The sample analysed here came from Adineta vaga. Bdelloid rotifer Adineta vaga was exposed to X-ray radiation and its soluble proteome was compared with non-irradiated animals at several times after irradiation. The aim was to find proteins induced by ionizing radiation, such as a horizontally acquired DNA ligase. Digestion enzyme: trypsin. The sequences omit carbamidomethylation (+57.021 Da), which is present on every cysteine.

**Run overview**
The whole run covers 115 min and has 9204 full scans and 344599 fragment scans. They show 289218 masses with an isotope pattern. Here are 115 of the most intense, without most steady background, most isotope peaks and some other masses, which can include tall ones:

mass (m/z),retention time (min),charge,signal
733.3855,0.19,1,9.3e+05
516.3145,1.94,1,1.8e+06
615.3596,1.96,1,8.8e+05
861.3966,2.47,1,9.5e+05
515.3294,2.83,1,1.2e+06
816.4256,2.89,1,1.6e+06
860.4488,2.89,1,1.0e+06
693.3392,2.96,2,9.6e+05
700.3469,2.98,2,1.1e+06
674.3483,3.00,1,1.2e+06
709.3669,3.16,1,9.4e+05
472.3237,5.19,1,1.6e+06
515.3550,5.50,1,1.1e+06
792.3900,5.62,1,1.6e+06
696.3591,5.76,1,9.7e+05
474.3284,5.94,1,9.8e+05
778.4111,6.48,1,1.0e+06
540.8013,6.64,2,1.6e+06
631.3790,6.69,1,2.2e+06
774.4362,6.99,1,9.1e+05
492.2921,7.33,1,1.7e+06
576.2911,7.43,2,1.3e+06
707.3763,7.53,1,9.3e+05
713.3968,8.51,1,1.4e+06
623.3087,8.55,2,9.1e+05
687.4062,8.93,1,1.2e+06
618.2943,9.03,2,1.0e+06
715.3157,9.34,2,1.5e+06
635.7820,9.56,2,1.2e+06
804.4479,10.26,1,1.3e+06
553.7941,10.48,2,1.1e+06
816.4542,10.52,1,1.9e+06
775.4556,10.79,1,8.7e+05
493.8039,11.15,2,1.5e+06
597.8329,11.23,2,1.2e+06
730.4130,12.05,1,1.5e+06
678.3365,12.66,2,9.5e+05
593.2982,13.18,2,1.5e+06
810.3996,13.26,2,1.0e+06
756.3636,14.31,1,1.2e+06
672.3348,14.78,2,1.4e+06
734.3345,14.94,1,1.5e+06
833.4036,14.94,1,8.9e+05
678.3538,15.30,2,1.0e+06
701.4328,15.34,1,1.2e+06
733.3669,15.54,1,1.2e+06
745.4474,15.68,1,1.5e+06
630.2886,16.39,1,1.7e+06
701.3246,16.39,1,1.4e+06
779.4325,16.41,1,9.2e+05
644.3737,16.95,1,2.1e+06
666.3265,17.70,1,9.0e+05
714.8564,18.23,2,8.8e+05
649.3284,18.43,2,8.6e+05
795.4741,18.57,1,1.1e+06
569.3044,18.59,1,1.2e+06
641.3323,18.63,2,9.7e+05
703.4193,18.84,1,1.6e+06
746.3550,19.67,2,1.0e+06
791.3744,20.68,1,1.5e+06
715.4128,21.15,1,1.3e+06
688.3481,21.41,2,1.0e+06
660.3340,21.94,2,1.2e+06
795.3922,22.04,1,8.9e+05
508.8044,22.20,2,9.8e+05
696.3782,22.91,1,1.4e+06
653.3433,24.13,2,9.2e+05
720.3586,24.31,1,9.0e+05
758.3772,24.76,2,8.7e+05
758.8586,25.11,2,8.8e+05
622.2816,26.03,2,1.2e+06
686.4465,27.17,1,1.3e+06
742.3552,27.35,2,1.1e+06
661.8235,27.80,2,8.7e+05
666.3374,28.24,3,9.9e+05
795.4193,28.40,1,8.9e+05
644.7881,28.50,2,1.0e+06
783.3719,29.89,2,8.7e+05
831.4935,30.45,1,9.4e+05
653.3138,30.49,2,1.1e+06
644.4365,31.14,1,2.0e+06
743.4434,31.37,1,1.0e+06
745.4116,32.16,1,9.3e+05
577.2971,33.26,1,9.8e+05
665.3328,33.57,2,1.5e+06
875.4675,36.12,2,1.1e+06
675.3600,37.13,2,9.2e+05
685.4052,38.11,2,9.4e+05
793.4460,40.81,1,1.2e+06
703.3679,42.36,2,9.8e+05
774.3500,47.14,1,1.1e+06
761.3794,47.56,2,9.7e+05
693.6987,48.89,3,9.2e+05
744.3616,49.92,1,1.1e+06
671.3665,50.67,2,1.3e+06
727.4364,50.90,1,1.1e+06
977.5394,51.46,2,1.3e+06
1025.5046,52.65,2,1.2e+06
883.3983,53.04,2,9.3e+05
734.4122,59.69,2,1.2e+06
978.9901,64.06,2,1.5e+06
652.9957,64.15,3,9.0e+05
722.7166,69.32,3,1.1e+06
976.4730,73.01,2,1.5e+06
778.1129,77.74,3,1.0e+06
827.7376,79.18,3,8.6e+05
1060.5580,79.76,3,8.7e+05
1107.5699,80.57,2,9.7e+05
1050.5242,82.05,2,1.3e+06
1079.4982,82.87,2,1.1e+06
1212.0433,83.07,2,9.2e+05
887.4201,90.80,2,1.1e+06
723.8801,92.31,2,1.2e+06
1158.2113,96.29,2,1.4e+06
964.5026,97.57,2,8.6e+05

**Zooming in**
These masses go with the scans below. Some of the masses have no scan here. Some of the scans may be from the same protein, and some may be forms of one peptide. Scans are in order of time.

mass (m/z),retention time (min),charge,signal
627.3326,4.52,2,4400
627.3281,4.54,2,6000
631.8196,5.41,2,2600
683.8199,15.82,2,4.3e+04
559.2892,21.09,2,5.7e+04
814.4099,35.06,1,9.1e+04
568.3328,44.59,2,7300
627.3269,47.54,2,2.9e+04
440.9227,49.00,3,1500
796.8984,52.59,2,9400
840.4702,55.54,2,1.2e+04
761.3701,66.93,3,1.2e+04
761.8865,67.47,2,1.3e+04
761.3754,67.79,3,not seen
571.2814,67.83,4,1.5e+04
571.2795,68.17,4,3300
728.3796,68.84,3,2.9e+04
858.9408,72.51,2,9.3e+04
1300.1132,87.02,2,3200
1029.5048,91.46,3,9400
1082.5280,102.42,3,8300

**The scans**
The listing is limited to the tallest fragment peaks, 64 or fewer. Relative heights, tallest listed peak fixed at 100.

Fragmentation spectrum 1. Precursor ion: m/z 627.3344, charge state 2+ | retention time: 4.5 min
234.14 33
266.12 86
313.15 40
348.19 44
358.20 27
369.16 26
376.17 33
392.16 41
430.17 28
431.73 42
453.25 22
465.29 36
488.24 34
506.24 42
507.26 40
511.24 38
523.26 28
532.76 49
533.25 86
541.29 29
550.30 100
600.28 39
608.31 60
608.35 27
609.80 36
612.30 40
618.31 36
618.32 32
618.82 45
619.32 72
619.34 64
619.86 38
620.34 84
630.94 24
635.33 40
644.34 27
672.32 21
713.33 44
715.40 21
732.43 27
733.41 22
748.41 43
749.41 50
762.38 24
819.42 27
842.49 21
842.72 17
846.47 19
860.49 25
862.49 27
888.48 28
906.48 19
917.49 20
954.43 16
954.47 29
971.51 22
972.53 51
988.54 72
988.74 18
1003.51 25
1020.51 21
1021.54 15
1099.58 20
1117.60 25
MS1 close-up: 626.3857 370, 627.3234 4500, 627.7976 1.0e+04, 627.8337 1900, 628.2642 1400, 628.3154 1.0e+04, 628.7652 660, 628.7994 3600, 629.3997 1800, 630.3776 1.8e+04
Putative IDs:
- HQQQIIGTNSK - 99%
Identified fragments: y2+ 234.14, b2+ 266.12, y3+ 348.19, y7-NH3++ 358.20, b3-H2O+ 376.17, y5-H2O+ 488.24, b5-NH3+ 618.31, p-H2O++ 618.32, p-NH3++ 618.82, y6+ 619.34, b5+ 635.33, y7-NH3+ 715.40, y7+ 732.43, b6+ 748.41, y8-H2O+ 842.49, y8+ 860.49, b8-H2O+ 888.48, b8+ 906.48, y9-NH3+ 971.51, y9+ 988.54, b9-NH3+ 1003.51, b9+ 1020.51, y10-NH3+ 1099.58

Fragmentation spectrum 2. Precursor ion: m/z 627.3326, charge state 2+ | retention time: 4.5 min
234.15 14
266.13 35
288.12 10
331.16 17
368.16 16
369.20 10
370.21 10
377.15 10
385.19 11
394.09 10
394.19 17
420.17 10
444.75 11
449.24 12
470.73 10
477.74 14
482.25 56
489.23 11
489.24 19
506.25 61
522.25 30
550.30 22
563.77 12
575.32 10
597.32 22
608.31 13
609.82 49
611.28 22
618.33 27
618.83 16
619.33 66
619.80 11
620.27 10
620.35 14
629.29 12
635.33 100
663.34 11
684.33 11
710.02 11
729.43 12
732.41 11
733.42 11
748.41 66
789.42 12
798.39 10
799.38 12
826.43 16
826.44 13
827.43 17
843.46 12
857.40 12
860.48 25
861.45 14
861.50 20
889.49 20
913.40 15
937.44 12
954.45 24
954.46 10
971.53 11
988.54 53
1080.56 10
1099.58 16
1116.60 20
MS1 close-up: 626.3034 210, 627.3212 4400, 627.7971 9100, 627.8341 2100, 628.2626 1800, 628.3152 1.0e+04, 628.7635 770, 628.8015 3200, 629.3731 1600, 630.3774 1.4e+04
Same precursor as scan 1 and at about the same time. Shared peaks include that scan's b2+, b5+, b6+, y2+, y6+, y7+, y8+ and y9+.
Putative IDs:
- HQQQIIGTNSK - 99%
Identified fragments: y2+ 234.15, b2+ 266.13, y3-NH3+ 331.16, b3+ 394.19, b8-H2O++ 444.75, y4+ 449.24, y5-NH3+ 489.23, y5+ 506.25, b4+ 522.25, p-H2O++ 618.33, p-NH3++ 618.83, y6+ 619.33, b5+ 635.33, y7+ 732.41, b6+ 748.41, y8-NH3+ 843.46, y8+ 860.48, y9-NH3+ 971.53, y9+ 988.54, y10-NH3+ 1099.58, y10+ 1116.60

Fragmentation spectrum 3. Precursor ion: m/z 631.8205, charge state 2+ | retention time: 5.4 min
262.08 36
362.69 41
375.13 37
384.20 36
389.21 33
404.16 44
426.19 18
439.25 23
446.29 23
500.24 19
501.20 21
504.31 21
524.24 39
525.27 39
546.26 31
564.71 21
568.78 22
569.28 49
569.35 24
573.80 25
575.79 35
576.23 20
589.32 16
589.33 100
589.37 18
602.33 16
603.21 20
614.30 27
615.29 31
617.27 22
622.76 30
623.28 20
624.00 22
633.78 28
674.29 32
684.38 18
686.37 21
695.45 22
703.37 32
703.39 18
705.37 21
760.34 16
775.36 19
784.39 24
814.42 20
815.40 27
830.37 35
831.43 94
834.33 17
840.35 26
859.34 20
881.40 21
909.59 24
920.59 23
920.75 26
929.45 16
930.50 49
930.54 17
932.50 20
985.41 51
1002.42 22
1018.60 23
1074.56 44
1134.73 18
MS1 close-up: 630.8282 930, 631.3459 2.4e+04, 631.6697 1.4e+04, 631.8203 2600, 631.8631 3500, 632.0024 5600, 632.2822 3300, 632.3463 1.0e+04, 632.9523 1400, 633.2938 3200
Putative IDs: unassigned

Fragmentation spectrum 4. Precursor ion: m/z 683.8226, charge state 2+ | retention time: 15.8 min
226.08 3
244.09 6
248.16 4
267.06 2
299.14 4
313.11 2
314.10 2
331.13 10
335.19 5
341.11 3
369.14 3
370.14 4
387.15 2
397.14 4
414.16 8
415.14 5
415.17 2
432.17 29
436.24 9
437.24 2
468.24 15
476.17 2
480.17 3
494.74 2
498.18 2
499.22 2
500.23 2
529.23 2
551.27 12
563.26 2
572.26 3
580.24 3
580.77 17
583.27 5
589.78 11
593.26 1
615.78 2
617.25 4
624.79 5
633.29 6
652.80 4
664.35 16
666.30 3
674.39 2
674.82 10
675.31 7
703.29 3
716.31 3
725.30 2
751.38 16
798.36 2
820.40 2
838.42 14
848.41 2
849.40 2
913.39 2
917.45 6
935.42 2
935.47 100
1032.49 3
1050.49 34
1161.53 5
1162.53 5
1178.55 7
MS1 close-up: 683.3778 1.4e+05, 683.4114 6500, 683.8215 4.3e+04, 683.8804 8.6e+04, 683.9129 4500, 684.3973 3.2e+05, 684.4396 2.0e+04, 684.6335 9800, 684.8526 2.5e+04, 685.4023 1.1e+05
Putative IDs:
- TSQDPSSLDTSTK - 99%
Identified fragments: internal-QD 244.09, y2+ 248.16, b3-H2O+ 299.14, internal-SQD-H2O 313.11, internal-SQD 331.13, y3+ 335.19, internal-DPSS 387.15, b4-H2O+ 414.16, b4-NH3+ 415.14, b4+ 432.17, y4+ 436.24, y9++ 468.24, internal-PSSLD 500.23, b5+ 529.23, y5+ 551.27, y11-H2O++ 580.77, y11++ 589.78, y12-NH3++ 624.79, y12++ 633.29, y6+ 664.35, p-H2O++ 674.82, p-NH3++ 675.31, b7+ 703.29, y7+ 751.38, b8-H2O+ 798.36, y8-H2O+ 820.40, y8+ 838.42, b9-H2O+ 913.39, y9-H2O+ 917.45, y9+ 935.47, y10-H2O+ 1032.49, y10+ 1050.49, y11-NH3+ 1161.53, y11-NH3+ iso1 1162.53, y11+ 1178.55

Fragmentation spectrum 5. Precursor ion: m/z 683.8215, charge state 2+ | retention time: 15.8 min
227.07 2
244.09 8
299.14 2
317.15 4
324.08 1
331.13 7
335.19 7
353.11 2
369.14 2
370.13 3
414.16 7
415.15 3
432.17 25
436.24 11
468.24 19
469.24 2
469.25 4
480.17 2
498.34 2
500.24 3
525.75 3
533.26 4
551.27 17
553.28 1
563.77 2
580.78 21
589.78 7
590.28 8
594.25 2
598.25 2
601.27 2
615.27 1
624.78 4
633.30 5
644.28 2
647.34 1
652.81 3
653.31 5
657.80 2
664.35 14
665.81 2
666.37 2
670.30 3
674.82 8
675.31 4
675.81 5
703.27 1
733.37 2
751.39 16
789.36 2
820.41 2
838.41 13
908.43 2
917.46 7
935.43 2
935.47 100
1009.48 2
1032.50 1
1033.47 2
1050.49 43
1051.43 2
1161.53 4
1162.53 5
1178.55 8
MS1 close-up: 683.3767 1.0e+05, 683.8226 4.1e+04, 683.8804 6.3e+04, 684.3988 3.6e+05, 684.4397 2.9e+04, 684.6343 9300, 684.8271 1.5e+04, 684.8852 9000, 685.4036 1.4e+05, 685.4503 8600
Same precursor as scan 4 and at about the same time. Recurring here: scan 4's y7+, y8+, y9+, y9++, y10+, y11+, y11++ and y12++.
Putative IDs:
- TSQDPSSLDTSTK - 99%
Identified fragments: internal-QD 244.09, b3-H2O+ 299.14, b3+ 317.15, internal-SQD 331.13, y3+ 335.19, b4-H2O+ 414.16, b4-NH3+ 415.15, b4+ 432.17, y4+ 436.24, y9++ 468.24, internal-PSSLD 500.24, y10++ 525.75, y5-H2O+ 533.26, y5+ 551.27, y11-H2O++ 580.78, y11++ 589.78, y11++ iso1 590.28, b6-H2O+ 598.25, y12-NH3++ 624.78, y12++ 633.30, y6+ 664.35, p-H2O++ 674.82, p-NH3++ 675.31, p-NH3++ iso1 675.81, y7-H2O+ 733.37, y7+ 751.39, y8-H2O+ 820.41, y8+ 838.41, y9-H2O+ 917.46, y9+ 935.47, y10-H2O+ 1032.50, y10-NH3+ 1033.47, y10+ 1050.49, y11-NH3+ 1161.53, y11-NH3+ iso1 1162.53, y11+ 1178.55

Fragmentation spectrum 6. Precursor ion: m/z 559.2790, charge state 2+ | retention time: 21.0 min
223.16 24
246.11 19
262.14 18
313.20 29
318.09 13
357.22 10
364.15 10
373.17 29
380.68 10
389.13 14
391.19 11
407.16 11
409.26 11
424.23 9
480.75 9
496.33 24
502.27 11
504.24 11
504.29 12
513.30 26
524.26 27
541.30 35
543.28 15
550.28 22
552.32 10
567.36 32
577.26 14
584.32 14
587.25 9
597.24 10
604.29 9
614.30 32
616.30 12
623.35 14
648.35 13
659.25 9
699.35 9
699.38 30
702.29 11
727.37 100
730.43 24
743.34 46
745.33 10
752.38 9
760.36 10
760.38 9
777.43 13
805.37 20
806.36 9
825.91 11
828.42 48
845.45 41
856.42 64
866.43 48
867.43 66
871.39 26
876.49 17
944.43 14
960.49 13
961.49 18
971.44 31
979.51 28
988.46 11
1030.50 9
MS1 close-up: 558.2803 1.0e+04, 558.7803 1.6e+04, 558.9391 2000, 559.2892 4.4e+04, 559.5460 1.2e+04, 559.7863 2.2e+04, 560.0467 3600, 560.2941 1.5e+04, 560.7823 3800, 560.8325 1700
Putative IDs:
- GVRPMWEDK - 98%
Identified fragments: y2+ 262.14, b3+ 313.20, y3-H2O+ 373.17, y3+ 391.19, a5+ 513.30, b5-NH3+ 524.26, b5+ 541.30, p-H2O++ 550.28, y4+ 577.26, internal-PMWED 659.25, a6+ 699.38, b6+ 727.37, y6+ 805.37, a7+ 828.42, b7+ 856.42, y7-NH3+ 944.43, b8+ 971.44

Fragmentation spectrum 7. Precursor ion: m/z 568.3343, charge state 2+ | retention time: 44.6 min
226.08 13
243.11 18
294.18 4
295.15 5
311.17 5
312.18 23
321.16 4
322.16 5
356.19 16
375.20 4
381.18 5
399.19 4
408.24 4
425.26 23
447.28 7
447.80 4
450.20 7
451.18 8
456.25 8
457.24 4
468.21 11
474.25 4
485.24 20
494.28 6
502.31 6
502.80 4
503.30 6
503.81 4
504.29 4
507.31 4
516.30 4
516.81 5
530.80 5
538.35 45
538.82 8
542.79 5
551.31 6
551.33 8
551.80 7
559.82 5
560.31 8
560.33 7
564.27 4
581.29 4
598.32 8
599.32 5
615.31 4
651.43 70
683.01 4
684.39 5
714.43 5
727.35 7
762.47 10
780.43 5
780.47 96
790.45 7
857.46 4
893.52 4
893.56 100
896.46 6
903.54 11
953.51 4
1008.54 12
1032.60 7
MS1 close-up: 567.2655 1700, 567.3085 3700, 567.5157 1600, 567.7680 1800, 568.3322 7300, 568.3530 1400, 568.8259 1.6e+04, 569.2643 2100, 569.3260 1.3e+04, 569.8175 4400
Putative IDs:
- NQLEILLHR - 99%
Identified fragments: b2-NH3+ 226.08, b2+ 243.11, y2-NH3+ 295.15, y2+ 312.18, b3+ 356.19, y3-NH3+ 408.24, y3+ 425.26, y7++ 447.28, a4+ 457.24, b4-NH3+ 468.21, b4+ 485.24, y8-H2O++ 502.31, y8-NH3++ 502.80, y4+ 538.35, p-NH3++ 559.82, b5-NH3+ 581.29, b5+ 598.32, y5+ 651.43, y6-H2O+ 762.47, y6+ 780.47, y7+ 893.56

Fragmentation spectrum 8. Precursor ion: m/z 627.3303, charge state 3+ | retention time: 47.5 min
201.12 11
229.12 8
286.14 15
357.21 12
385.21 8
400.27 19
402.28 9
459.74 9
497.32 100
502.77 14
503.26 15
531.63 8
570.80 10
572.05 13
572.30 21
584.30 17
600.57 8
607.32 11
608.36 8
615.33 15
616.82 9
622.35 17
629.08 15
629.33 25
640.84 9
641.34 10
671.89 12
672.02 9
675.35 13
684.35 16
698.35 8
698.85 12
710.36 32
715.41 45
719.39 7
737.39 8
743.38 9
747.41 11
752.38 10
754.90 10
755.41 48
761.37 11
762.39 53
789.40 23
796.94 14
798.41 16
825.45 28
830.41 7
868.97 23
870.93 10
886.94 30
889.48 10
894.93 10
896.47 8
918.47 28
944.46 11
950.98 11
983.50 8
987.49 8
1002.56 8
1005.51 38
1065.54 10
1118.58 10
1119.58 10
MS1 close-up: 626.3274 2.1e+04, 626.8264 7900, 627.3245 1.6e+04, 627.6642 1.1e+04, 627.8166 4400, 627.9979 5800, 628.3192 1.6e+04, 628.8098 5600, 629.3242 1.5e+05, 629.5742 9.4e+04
Putative IDs: none found

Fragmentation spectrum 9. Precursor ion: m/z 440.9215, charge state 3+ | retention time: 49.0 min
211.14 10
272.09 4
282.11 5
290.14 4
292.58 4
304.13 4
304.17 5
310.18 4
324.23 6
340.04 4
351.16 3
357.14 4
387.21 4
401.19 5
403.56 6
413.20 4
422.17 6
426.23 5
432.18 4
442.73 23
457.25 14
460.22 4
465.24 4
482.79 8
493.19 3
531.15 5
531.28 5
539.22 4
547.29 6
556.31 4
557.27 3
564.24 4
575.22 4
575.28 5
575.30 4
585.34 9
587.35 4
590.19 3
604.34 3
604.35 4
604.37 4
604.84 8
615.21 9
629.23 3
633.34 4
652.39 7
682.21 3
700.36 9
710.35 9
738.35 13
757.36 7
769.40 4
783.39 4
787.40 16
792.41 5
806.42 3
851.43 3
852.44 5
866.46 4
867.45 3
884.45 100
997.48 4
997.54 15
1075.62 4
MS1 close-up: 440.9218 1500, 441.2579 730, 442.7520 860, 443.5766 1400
Putative IDs:
- IPIIPSDKFYK - 75%
Identified fragments: b2+ 211.14, y2+ 310.18, b3+ 324.23, y7++ 442.73, y3+ 457.25, y9-NH3++ 547.29, internal-PSDKF 575.28, y4+ 585.34, y10++ 604.34, y5+ 700.36, internal-PSDKFY 738.35, y6-H2O+ 769.40, y6+ 787.40, y7-H2O+ 866.46, y7+ 884.45, y8+ 997.54

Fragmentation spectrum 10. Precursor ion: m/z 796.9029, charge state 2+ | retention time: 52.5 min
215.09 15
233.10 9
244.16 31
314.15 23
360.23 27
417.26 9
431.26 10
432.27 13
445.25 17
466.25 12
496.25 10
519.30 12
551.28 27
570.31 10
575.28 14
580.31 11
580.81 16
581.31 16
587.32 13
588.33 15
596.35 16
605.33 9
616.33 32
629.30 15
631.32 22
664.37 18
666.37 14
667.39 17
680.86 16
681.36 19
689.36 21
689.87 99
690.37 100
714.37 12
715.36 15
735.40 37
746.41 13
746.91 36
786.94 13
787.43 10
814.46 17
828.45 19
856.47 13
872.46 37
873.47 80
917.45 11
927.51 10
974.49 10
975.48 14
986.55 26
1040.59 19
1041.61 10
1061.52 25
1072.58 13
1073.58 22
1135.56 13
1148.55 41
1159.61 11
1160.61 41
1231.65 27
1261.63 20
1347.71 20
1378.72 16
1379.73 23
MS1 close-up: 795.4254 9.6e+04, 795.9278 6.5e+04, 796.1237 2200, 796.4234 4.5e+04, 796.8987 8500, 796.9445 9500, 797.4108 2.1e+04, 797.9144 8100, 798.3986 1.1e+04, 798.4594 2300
Putative IDs:
- MTVLSSCFAQLAHK - 99%
Identified fragments: b2-H2O+ 215.09, b2+ 233.10, b3-H2O+ 314.15, a4+ 417.26, b4+ 445.25, y5+ 596.35, y11++ 631.32, y6+ 667.39, y12++ 680.86, y12++ iso1 681.36, y7+ 814.46, y8+ 974.49, y9+ 1061.52, y10+ 1148.55, y11+ 1261.63

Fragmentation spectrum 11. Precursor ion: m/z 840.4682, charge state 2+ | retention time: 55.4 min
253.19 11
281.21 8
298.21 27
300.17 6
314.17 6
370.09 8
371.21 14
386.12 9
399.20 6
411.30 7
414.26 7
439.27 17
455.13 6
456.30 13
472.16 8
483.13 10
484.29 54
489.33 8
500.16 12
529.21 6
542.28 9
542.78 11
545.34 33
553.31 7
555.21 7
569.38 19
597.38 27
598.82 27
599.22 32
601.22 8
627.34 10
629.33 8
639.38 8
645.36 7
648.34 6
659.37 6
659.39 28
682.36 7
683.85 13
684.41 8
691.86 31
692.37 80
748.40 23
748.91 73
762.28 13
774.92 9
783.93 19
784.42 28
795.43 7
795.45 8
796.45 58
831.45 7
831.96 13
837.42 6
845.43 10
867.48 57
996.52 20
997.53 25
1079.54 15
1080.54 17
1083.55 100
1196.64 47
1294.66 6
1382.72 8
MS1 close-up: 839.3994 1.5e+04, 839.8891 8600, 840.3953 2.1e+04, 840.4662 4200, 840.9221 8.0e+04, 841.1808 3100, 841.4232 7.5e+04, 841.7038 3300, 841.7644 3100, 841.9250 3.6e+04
Putative IDs:
- IALWLSEAHNGTIVR - 99%
Identified fragments: b3+ 298.21, internal-LW 300.17, internal-ALW 371.21, a4+ 456.30, b4+ 484.29, y10++ 542.28, y10++ iso1 542.78, y5+ 545.34, a5+ 569.38, b5+ 597.38, y11++ 598.82, y6+ 659.39, b6+ 684.41, y12++ 691.86, y13++ 748.40, y14-H2O++ 774.92, y14++ 783.93, y14++ iso1 784.42, b7-H2O+ 795.45, y7+ 796.45, p-H2O++ 831.45, p-NH3++ 831.96, y8+ 867.48, y9+ 996.52, y10+ 1083.55, y11+ 1196.64, y12+ 1382.72

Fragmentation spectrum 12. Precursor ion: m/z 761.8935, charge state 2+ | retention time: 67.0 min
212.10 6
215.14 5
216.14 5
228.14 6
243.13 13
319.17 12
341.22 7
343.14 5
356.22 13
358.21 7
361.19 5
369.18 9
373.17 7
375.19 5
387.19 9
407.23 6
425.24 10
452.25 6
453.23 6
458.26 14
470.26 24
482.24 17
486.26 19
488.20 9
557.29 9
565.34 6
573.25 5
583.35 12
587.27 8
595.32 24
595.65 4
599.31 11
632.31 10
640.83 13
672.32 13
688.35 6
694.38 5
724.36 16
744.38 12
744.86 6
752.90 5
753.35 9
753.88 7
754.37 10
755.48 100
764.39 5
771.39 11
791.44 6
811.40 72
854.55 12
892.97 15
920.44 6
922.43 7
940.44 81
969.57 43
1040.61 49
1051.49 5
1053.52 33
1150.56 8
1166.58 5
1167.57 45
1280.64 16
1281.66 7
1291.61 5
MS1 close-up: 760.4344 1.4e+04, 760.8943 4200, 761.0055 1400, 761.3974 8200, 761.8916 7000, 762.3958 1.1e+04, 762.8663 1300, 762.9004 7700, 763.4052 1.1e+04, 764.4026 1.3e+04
Putative IDs:
- EIINLESEIYGSR - 99%
Identified fragments: a2+ 215.14, internal-IN 228.14, b2+ 243.13, y3+ 319.17, internal-IIN 341.22, b3+ 356.22, b4-H2O+ 452.25, b4-NH3+ 453.23, b4+ 470.26, y4+ 482.24, b5-H2O+ 565.34, b5+ 583.35, y5+ 595.32, y11-NH3++ 632.31, y11++ 640.83, b6-H2O+ 694.38, y6+ 724.36, y7+ 811.40, y8-H2O+ 922.43, y8+ 940.44, y9+ 1053.52, y10+ 1167.57, y11+ 1280.64

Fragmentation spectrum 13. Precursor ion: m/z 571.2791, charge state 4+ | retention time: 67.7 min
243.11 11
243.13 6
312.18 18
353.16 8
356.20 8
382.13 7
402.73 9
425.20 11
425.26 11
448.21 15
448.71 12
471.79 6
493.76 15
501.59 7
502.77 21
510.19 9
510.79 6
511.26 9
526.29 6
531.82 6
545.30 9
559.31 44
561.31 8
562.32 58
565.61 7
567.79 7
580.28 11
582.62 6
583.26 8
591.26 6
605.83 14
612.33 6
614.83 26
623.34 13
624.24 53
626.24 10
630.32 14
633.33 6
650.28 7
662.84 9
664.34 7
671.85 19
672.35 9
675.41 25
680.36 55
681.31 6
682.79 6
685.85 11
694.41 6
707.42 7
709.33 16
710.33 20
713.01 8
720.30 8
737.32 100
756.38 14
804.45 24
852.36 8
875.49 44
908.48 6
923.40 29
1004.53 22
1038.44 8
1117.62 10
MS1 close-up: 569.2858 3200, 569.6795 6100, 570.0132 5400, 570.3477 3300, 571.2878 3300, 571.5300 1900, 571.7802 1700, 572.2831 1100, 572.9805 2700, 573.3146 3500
Putative IDs:
- GADHENLWNQLEAEIHLHR - 99%
Identified fragments: internal-NQ 243.11, internal-LE 243.13, y2+ 312.18, internal-NQL 356.20, y6++ 402.73, y3+ 425.26, y8-H2O++ 493.76, y8++ 502.77, b5+ 510.19, y4-NH3+ 545.30, y9++ 559.31, y4+ 562.32, b10++ 583.26, y10-NH3++ 614.83, y10++ 623.34, b6+ 624.24, y11-NH3++ 671.85, y5+ 675.41, y11++ 680.36, a7+ 709.33, b7-NH3+ 720.30, b7+ 737.32, y6+ 804.45, y7+ 875.49, b8+ 923.40, y8+ 1004.53, y9+ 1117.62

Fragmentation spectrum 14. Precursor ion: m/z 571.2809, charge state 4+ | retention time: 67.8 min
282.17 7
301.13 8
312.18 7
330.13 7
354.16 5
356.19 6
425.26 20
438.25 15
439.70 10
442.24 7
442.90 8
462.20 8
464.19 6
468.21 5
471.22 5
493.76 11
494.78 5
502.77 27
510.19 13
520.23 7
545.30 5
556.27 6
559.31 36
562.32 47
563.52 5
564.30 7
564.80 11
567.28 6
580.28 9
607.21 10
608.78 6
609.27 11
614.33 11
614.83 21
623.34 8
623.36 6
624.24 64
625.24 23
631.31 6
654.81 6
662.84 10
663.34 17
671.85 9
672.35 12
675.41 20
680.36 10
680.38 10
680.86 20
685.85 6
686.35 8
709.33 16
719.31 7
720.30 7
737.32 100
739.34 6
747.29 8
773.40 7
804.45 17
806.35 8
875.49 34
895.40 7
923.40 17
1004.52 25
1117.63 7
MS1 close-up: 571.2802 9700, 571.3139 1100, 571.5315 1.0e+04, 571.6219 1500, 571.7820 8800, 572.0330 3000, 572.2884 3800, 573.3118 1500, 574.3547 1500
Same precursor as scan 13 and at about the same time. Shared peaks include that scan's y5+, y6+, y7+, y8+, y8++, y9++, y10++ and y11++.
Putative IDs:
- GADHENLWNQLEAEIHLHR - 99%
Identified fragments: internal-WN 301.13, y2+ 312.18, internal-EAE 330.13, internal-NQL 356.19, y3+ 425.26, y7++ 438.25, b8++ 462.20, y8-H2O++ 493.76, y8++ 502.77, b5+ 510.19, y4-NH3+ 545.30, y9++ 559.31, y4+ 562.32, b6-NH3+ 607.21, y10-H2O++ 614.33, y10-NH3++ 614.83, y10++ 623.34, b6+ 624.24, y11-NH3++ 671.85, y11-NH3++ iso1 672.35, y5+ 675.41, y11++ 680.36, a7+ 709.33, b7-H2O+ 719.31, b7-NH3+ 720.30, b7+ 737.32, y12++ 773.40, y6+ 804.45, y7+ 875.49, a8+ 895.40, b8+ 923.40, y8+ 1004.52

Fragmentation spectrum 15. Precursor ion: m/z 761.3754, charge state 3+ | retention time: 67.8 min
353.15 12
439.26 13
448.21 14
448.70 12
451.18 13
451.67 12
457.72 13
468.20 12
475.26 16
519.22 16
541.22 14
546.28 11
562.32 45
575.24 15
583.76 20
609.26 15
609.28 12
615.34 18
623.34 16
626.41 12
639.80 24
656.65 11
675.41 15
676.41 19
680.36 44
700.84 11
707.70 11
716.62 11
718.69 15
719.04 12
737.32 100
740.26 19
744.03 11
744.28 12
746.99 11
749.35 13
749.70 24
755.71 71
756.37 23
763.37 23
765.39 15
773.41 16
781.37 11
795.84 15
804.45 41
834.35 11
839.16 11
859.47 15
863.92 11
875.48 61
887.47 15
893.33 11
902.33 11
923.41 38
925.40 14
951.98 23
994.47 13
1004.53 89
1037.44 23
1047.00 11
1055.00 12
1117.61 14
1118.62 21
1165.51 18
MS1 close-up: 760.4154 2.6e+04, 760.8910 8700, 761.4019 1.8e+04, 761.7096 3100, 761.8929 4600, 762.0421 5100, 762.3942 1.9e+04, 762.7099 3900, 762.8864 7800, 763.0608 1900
The same neutral mass as scan 14, at another charge and at about the same time. Recurring here: that scan's y4+, y5+, y6+, y7+, y8+, y10++, y11++ and y12++.
Putative IDs:
- GADHENLWNQLEAEIHLHR - 99%
Identified fragments: b9++ 519.22, y4+ 562.32, y10++ 623.34, b11++ 639.80, y5+ 675.41, y11++ 680.36, y17+++ 718.69, b7+ 737.32, p-NH3+++ 755.71, y12++ 773.41, b14-NH3++ 795.84, y6+ 804.45, y7+ 875.48, b8+ 923.41, y8+ 1004.53, b9+ 1037.44, y9+ 1117.61, b10+ 1165.51

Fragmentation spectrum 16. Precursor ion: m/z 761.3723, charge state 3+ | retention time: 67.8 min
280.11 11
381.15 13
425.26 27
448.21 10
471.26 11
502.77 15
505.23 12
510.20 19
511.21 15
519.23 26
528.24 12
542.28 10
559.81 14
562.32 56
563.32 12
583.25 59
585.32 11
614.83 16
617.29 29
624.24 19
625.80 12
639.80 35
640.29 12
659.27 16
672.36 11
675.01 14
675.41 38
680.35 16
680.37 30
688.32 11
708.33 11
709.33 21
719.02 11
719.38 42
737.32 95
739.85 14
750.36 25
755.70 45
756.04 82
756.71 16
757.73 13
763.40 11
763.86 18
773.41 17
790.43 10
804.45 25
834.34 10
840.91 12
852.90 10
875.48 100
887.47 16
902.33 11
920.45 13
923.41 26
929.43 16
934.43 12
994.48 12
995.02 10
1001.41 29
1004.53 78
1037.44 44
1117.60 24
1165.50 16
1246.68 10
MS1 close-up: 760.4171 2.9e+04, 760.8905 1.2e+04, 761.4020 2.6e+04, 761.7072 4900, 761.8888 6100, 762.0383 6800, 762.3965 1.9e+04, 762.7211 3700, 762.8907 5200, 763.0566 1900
Same neutral mass as scan 14, at another charge and at about the same time. The peaks in common include scan 14's y4+, y5+, y6+, y7+, y8+, y8++, y11++ and y12++.
Putative IDs:
- GADHENLWNQLEAEIHLHR - 99%
Identified fragments: b4+ 381.15, y3+ 425.26, y8++ 502.77, b5+ 510.20, b9++ 519.23, internal-LWNQ 542.28, y4+ 562.32, b10++ 583.25, y10-NH3++ 614.83, b6+ 624.24, b11++ 639.80, y5+ 675.41, y16+++ 680.35, y11++ 680.37, a7+ 709.33, b7+ 737.32, b13++ 739.85, p-NH3+++ 755.70, p-NH3+++ iso1 756.04, y12++ 773.41, y6+ 804.45, y7+ 875.48, b8+ 923.41, b16++ 929.43, y8+ 1004.53, b9+ 1037.44, y9+ 1117.60, b10+ 1165.50

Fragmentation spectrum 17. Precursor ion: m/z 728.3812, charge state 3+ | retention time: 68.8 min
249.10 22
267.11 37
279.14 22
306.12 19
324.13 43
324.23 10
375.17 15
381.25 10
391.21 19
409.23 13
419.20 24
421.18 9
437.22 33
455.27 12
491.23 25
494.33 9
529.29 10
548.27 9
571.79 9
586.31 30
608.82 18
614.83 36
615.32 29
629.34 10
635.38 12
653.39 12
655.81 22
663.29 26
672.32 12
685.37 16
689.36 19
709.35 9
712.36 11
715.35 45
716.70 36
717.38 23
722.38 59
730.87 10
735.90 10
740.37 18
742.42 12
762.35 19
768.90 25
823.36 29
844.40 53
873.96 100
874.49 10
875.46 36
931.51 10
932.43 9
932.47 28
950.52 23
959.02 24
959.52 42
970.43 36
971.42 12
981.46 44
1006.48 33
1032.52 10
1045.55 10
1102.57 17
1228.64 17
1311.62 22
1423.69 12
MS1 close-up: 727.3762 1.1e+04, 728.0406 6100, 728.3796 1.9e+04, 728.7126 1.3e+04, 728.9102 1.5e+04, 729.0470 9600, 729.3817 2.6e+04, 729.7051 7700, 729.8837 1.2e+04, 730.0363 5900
Putative IDs: unassigned

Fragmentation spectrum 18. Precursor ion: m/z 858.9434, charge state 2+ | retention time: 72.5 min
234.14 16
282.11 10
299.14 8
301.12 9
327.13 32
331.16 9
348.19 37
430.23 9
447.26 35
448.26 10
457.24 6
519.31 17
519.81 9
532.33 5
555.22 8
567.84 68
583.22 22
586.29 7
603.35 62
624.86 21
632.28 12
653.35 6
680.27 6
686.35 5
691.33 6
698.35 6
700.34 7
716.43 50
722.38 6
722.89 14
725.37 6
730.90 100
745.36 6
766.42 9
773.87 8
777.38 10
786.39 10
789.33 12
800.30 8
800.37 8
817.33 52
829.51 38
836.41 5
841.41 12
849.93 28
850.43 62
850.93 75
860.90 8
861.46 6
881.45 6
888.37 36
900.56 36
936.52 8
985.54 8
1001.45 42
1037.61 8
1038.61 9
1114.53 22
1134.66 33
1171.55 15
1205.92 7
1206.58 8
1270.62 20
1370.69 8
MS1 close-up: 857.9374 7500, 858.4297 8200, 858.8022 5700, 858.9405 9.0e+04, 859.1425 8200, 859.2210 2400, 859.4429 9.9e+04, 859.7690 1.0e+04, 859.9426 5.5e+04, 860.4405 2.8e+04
Putative IDs: unassigned

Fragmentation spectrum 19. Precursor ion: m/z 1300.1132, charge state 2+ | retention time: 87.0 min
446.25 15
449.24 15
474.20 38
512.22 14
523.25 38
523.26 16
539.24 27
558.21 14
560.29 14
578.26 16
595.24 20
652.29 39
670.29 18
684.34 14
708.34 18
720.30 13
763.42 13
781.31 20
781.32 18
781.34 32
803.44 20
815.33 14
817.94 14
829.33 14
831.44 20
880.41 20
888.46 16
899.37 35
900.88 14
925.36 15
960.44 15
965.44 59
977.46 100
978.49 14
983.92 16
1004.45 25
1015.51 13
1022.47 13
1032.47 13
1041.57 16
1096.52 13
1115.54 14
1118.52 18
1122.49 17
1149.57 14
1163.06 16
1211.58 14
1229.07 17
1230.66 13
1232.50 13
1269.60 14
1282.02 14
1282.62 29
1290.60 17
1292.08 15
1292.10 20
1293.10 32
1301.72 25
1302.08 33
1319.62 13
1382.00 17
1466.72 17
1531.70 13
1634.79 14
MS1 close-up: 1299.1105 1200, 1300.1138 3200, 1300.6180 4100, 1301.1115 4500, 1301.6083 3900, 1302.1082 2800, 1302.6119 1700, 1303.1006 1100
Putative IDs:
- EFNFGLQEGLTGTDLPVEENDFK - 90%
Identified fragments: y4+ 523.25, b5+ 595.24, y5+ 652.29, b6+ 708.34, y6+ 781.34, y7+ 880.41, y8-NH3+ 960.44, b8+ 965.44, y8+ 977.46, b9-H2O+ 1004.45, b9+ 1022.47, y20-NH3++ 1096.52, b10-NH3+ 1118.52, y15+ 1634.79

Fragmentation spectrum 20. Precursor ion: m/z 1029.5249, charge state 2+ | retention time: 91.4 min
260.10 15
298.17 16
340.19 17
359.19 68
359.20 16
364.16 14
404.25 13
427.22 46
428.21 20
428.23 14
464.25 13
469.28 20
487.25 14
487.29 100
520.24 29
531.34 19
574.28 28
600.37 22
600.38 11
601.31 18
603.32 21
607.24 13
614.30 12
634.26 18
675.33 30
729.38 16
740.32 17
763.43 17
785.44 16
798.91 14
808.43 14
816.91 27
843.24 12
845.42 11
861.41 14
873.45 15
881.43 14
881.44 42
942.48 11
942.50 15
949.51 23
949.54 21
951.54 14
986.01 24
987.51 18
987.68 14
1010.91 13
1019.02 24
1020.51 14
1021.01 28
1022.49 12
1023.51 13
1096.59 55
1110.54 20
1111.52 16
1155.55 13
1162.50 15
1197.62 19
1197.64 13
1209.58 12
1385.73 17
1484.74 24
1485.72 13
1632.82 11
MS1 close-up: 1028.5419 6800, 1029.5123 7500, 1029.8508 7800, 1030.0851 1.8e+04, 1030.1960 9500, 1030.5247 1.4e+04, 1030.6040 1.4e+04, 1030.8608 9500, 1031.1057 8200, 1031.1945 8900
Putative IDs:
- SPLEFTWTFWYIKPDK - 99%
Identified fragments: b3+ 298.17, internal-PLE 340.19, y3+ 359.19, b4+ 427.22, y4-H2O+ 469.28, internal-PLEF 487.25, y4+ 487.29, b5+ 574.28, y5+ 600.37, b6+ 675.33, y6+ 763.43, b7+ 861.41, y7+ 949.51, y15++ 986.01, p-H2O++ 1020.51, p-NH3++ 1021.01, y8+ 1096.59, y9+ 1197.62, y11+ 1484.74

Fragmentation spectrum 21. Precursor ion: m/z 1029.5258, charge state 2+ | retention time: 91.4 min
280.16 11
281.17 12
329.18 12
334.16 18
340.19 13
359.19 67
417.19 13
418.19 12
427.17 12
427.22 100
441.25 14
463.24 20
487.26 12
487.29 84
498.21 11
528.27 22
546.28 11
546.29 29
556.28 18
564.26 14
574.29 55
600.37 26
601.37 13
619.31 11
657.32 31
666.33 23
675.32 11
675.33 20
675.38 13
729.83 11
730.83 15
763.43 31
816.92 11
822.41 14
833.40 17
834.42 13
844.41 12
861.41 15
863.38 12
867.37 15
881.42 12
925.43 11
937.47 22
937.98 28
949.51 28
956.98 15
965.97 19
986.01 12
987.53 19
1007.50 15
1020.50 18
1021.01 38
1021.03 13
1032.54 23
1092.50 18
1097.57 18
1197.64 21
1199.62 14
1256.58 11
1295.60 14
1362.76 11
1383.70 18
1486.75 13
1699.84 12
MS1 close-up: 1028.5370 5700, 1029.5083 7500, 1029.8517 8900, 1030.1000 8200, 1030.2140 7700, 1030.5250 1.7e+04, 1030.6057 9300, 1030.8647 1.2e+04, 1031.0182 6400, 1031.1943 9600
Same precursor as scan 20 and at about the same time. Recurring here: that scan's b7+, y3+, y4+, y5+, y6+, y7+, y9+ and y15++.
Putative IDs:
- SPLEFTWTFWYIKPDK - 99%
Identified fragments: b3-H2O+ 280.16, internal-FW 334.16, internal-PLE 340.19, y3+ 359.19, b4+ 427.22, internal-WYI 463.24, internal-PLEF 487.26, y4+ 487.29, a5+ 546.29, b5-H2O+ 556.28, b5+ 574.29, y5+ 600.37, b6-H2O+ 657.32, b6+ 675.33, y6+ 763.43, b7+ 861.41, y14++ 937.47, y14++ iso1 937.98, y7+ 949.51, y15++ 986.01, p-H2O++ 1020.50, p-NH3++ 1021.01, y9+ 1197.64, b10+ 1295.60, y10+ 1383.70, b13+ 1699.84

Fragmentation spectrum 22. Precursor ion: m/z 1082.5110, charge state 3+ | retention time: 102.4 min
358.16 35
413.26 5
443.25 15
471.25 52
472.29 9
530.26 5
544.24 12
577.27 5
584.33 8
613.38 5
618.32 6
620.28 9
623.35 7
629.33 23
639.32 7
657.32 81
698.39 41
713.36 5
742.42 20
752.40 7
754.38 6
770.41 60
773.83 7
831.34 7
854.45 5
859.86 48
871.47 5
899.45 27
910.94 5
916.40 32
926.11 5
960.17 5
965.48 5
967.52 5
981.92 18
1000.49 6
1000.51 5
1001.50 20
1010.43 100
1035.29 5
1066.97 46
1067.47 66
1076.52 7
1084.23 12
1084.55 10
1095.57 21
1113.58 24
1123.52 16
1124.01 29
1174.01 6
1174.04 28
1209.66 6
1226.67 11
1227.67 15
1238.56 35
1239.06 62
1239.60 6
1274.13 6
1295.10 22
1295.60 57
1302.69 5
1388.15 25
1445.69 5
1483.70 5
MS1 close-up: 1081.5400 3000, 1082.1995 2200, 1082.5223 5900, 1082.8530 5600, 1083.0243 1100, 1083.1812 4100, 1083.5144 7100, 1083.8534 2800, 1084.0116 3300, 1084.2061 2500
Putative IDs:
- LDELWLETLLGMIGDCFSHDSDPEPLS(fo)K - 85%
Identified fragments: b3+ 358.16, a4+ 443.25, b4+ 471.25, internal-WLET 530.26, internal-DELW 544.24, y11++ 620.28, a5+ 629.33, b5-H2O+ 639.32, b5+ 657.32, y6+ 698.39, a6+ 742.42, b6-H2O+ 752.40, b6+ 770.41, y13++ 773.83, y14++ 831.34, y15++ 859.86, a7+ 871.47, b7+ 899.45, y16++ 916.40, y17++ 981.92, b8+ 1000.49, y18++ 1010.43, y19++ 1066.97, y19++ iso1 1067.47, p-H2O+++ 1076.52, b9-H2O+ 1095.57, b9+ 1113.58, y20++ 1123.52, y20++ iso1 1124.01, y21++ 1174.04, b10+ 1226.67, b10+ iso1 1227.67, y22++ 1238.56, y22++ iso1 1239.06, y23++ 1295.10, y23++ iso1 1295.60, y24++ 1388.15, b26-H2O++ 1483.70

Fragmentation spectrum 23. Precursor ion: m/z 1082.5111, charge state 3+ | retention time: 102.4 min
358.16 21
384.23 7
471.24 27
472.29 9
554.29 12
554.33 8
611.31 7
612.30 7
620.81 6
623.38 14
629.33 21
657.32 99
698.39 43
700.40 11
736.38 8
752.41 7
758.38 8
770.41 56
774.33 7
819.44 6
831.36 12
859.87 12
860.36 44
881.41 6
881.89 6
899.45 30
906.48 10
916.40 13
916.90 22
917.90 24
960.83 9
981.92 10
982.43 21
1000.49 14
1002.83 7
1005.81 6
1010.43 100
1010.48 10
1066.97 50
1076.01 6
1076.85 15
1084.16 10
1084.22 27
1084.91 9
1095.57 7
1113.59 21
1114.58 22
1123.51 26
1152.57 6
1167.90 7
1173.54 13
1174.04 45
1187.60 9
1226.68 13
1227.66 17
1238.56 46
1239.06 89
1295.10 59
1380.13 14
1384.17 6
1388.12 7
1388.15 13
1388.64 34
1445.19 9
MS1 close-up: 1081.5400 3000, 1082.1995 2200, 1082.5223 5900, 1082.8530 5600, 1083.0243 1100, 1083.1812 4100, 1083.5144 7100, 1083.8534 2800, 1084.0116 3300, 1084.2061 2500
Putative IDs:
- LDELWLETLLGMIGDCFSHDSDPEPLS(fo)K - 35%
Identified fragments: b3+ 358.16, b4+ 471.24, a5+ 629.33, b5+ 657.32, b6-H2O+ 752.41, b6+ 770.41, y15++ 859.87, b7+ 899.45, y16++ 916.40, y16++ iso1 916.90, y17++ 981.92, y17++ iso1 982.43, b8+ 1000.49, y18++ 1010.43, y19++ 1066.97, p-NH3+++ 1076.85, b9-H2O+ 1095.57, b9+ 1113.59, y20++ 1123.51, b20++ 1173.54, y21++ 1174.04, b10+ 1226.68, y22++ 1238.56, y22++ iso1 1239.06, y23++ 1295.10, y24++ 1388.12

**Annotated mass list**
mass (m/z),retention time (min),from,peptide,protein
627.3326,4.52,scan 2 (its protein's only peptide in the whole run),HQQQIIGTNSK,Pseudouridine synthase I TruA alpha/beta domain-containing protein (A0A815G3S0) (rests on one peptide)
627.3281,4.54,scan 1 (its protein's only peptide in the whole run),HQQQIIGTNSK,Pseudouridine synthase I TruA alpha/beta domain-containing protein (A0A815G3S0) (rests on one peptide)
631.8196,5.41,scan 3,unlabelled,-
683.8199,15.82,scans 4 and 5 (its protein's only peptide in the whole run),TSQDPSSLDTSTK,Uncharacterized protein (A0A816BER5) (rests on one peptide)
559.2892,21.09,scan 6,GVRPMWEDK,a variant or close relative of EIF-4F 25 kDa subunit (A0A815DK97)
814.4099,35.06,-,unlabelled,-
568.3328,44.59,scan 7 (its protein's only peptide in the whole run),NQLEILLHR,BZIP domain-containing protein (A0A814G2S3) (rests on one peptide)
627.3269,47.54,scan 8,unlabelled,-
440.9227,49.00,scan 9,IPIIPSDKFYK (uncertain),-
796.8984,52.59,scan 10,MTVLSSCFAQLAHK,PDZ domain-containing protein (A0A815CJW8)
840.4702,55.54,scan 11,IALWLSEAHNGTIVR,EIF-4F 25 kDa subunit (A0A815DK97)
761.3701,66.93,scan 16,GADHENLWNQLEAEIHLHR,PDZ domain-containing protein (A0A815CJW8)
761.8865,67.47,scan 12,EIINLESEIYGSR,PDZ domain-containing protein (A0A815CJW8) (or a close relative)
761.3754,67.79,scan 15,GADHENLWNQLEAEIHLHR,PDZ domain-containing protein (A0A815CJW8)
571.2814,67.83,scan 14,GADHENLWNQLEAEIHLHR,PDZ domain-containing protein (A0A815CJW8)
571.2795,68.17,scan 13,GADHENLWNQLEAEIHLHR,PDZ domain-containing protein (A0A815CJW8)
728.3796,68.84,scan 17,unlabelled,-
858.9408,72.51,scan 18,unlabelled,-
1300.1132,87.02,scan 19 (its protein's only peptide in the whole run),EFNFGLQEGLTGTDLPVEENDFK,Uncharacterized protein (A0A816GLW2) (rests on one peptide)
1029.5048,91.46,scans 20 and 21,SPLEFTWTFWYIKPDK,EIF-4F 25 kDa subunit (A0A815DK97)
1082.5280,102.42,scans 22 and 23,LDELWLETLLGMIGDCFSHDSDPEPLS(fo)K,EIF-4F 25 kDa subunit (A0A815DK97)

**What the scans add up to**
- Scans 6, 11, 20, 21 and 22: 4 peptides of EIF-4F 25 kDa subunit (EDS130_LOCUS30523, A0A815DK97, Adineta ricciae) or of its close relatives. Scan 23 may belong here too.
- Scans 10, 12, 13, 14, 15 and 16: 3 peptides of PDZ domain-containing protein (EDS130_LOCUS28823, A0A815CJW8, Adineta ricciae). These scans cover residues 47-60, 163-175 and 201-219 of its 448 residues. 1 of the peptides could also come from a close relative.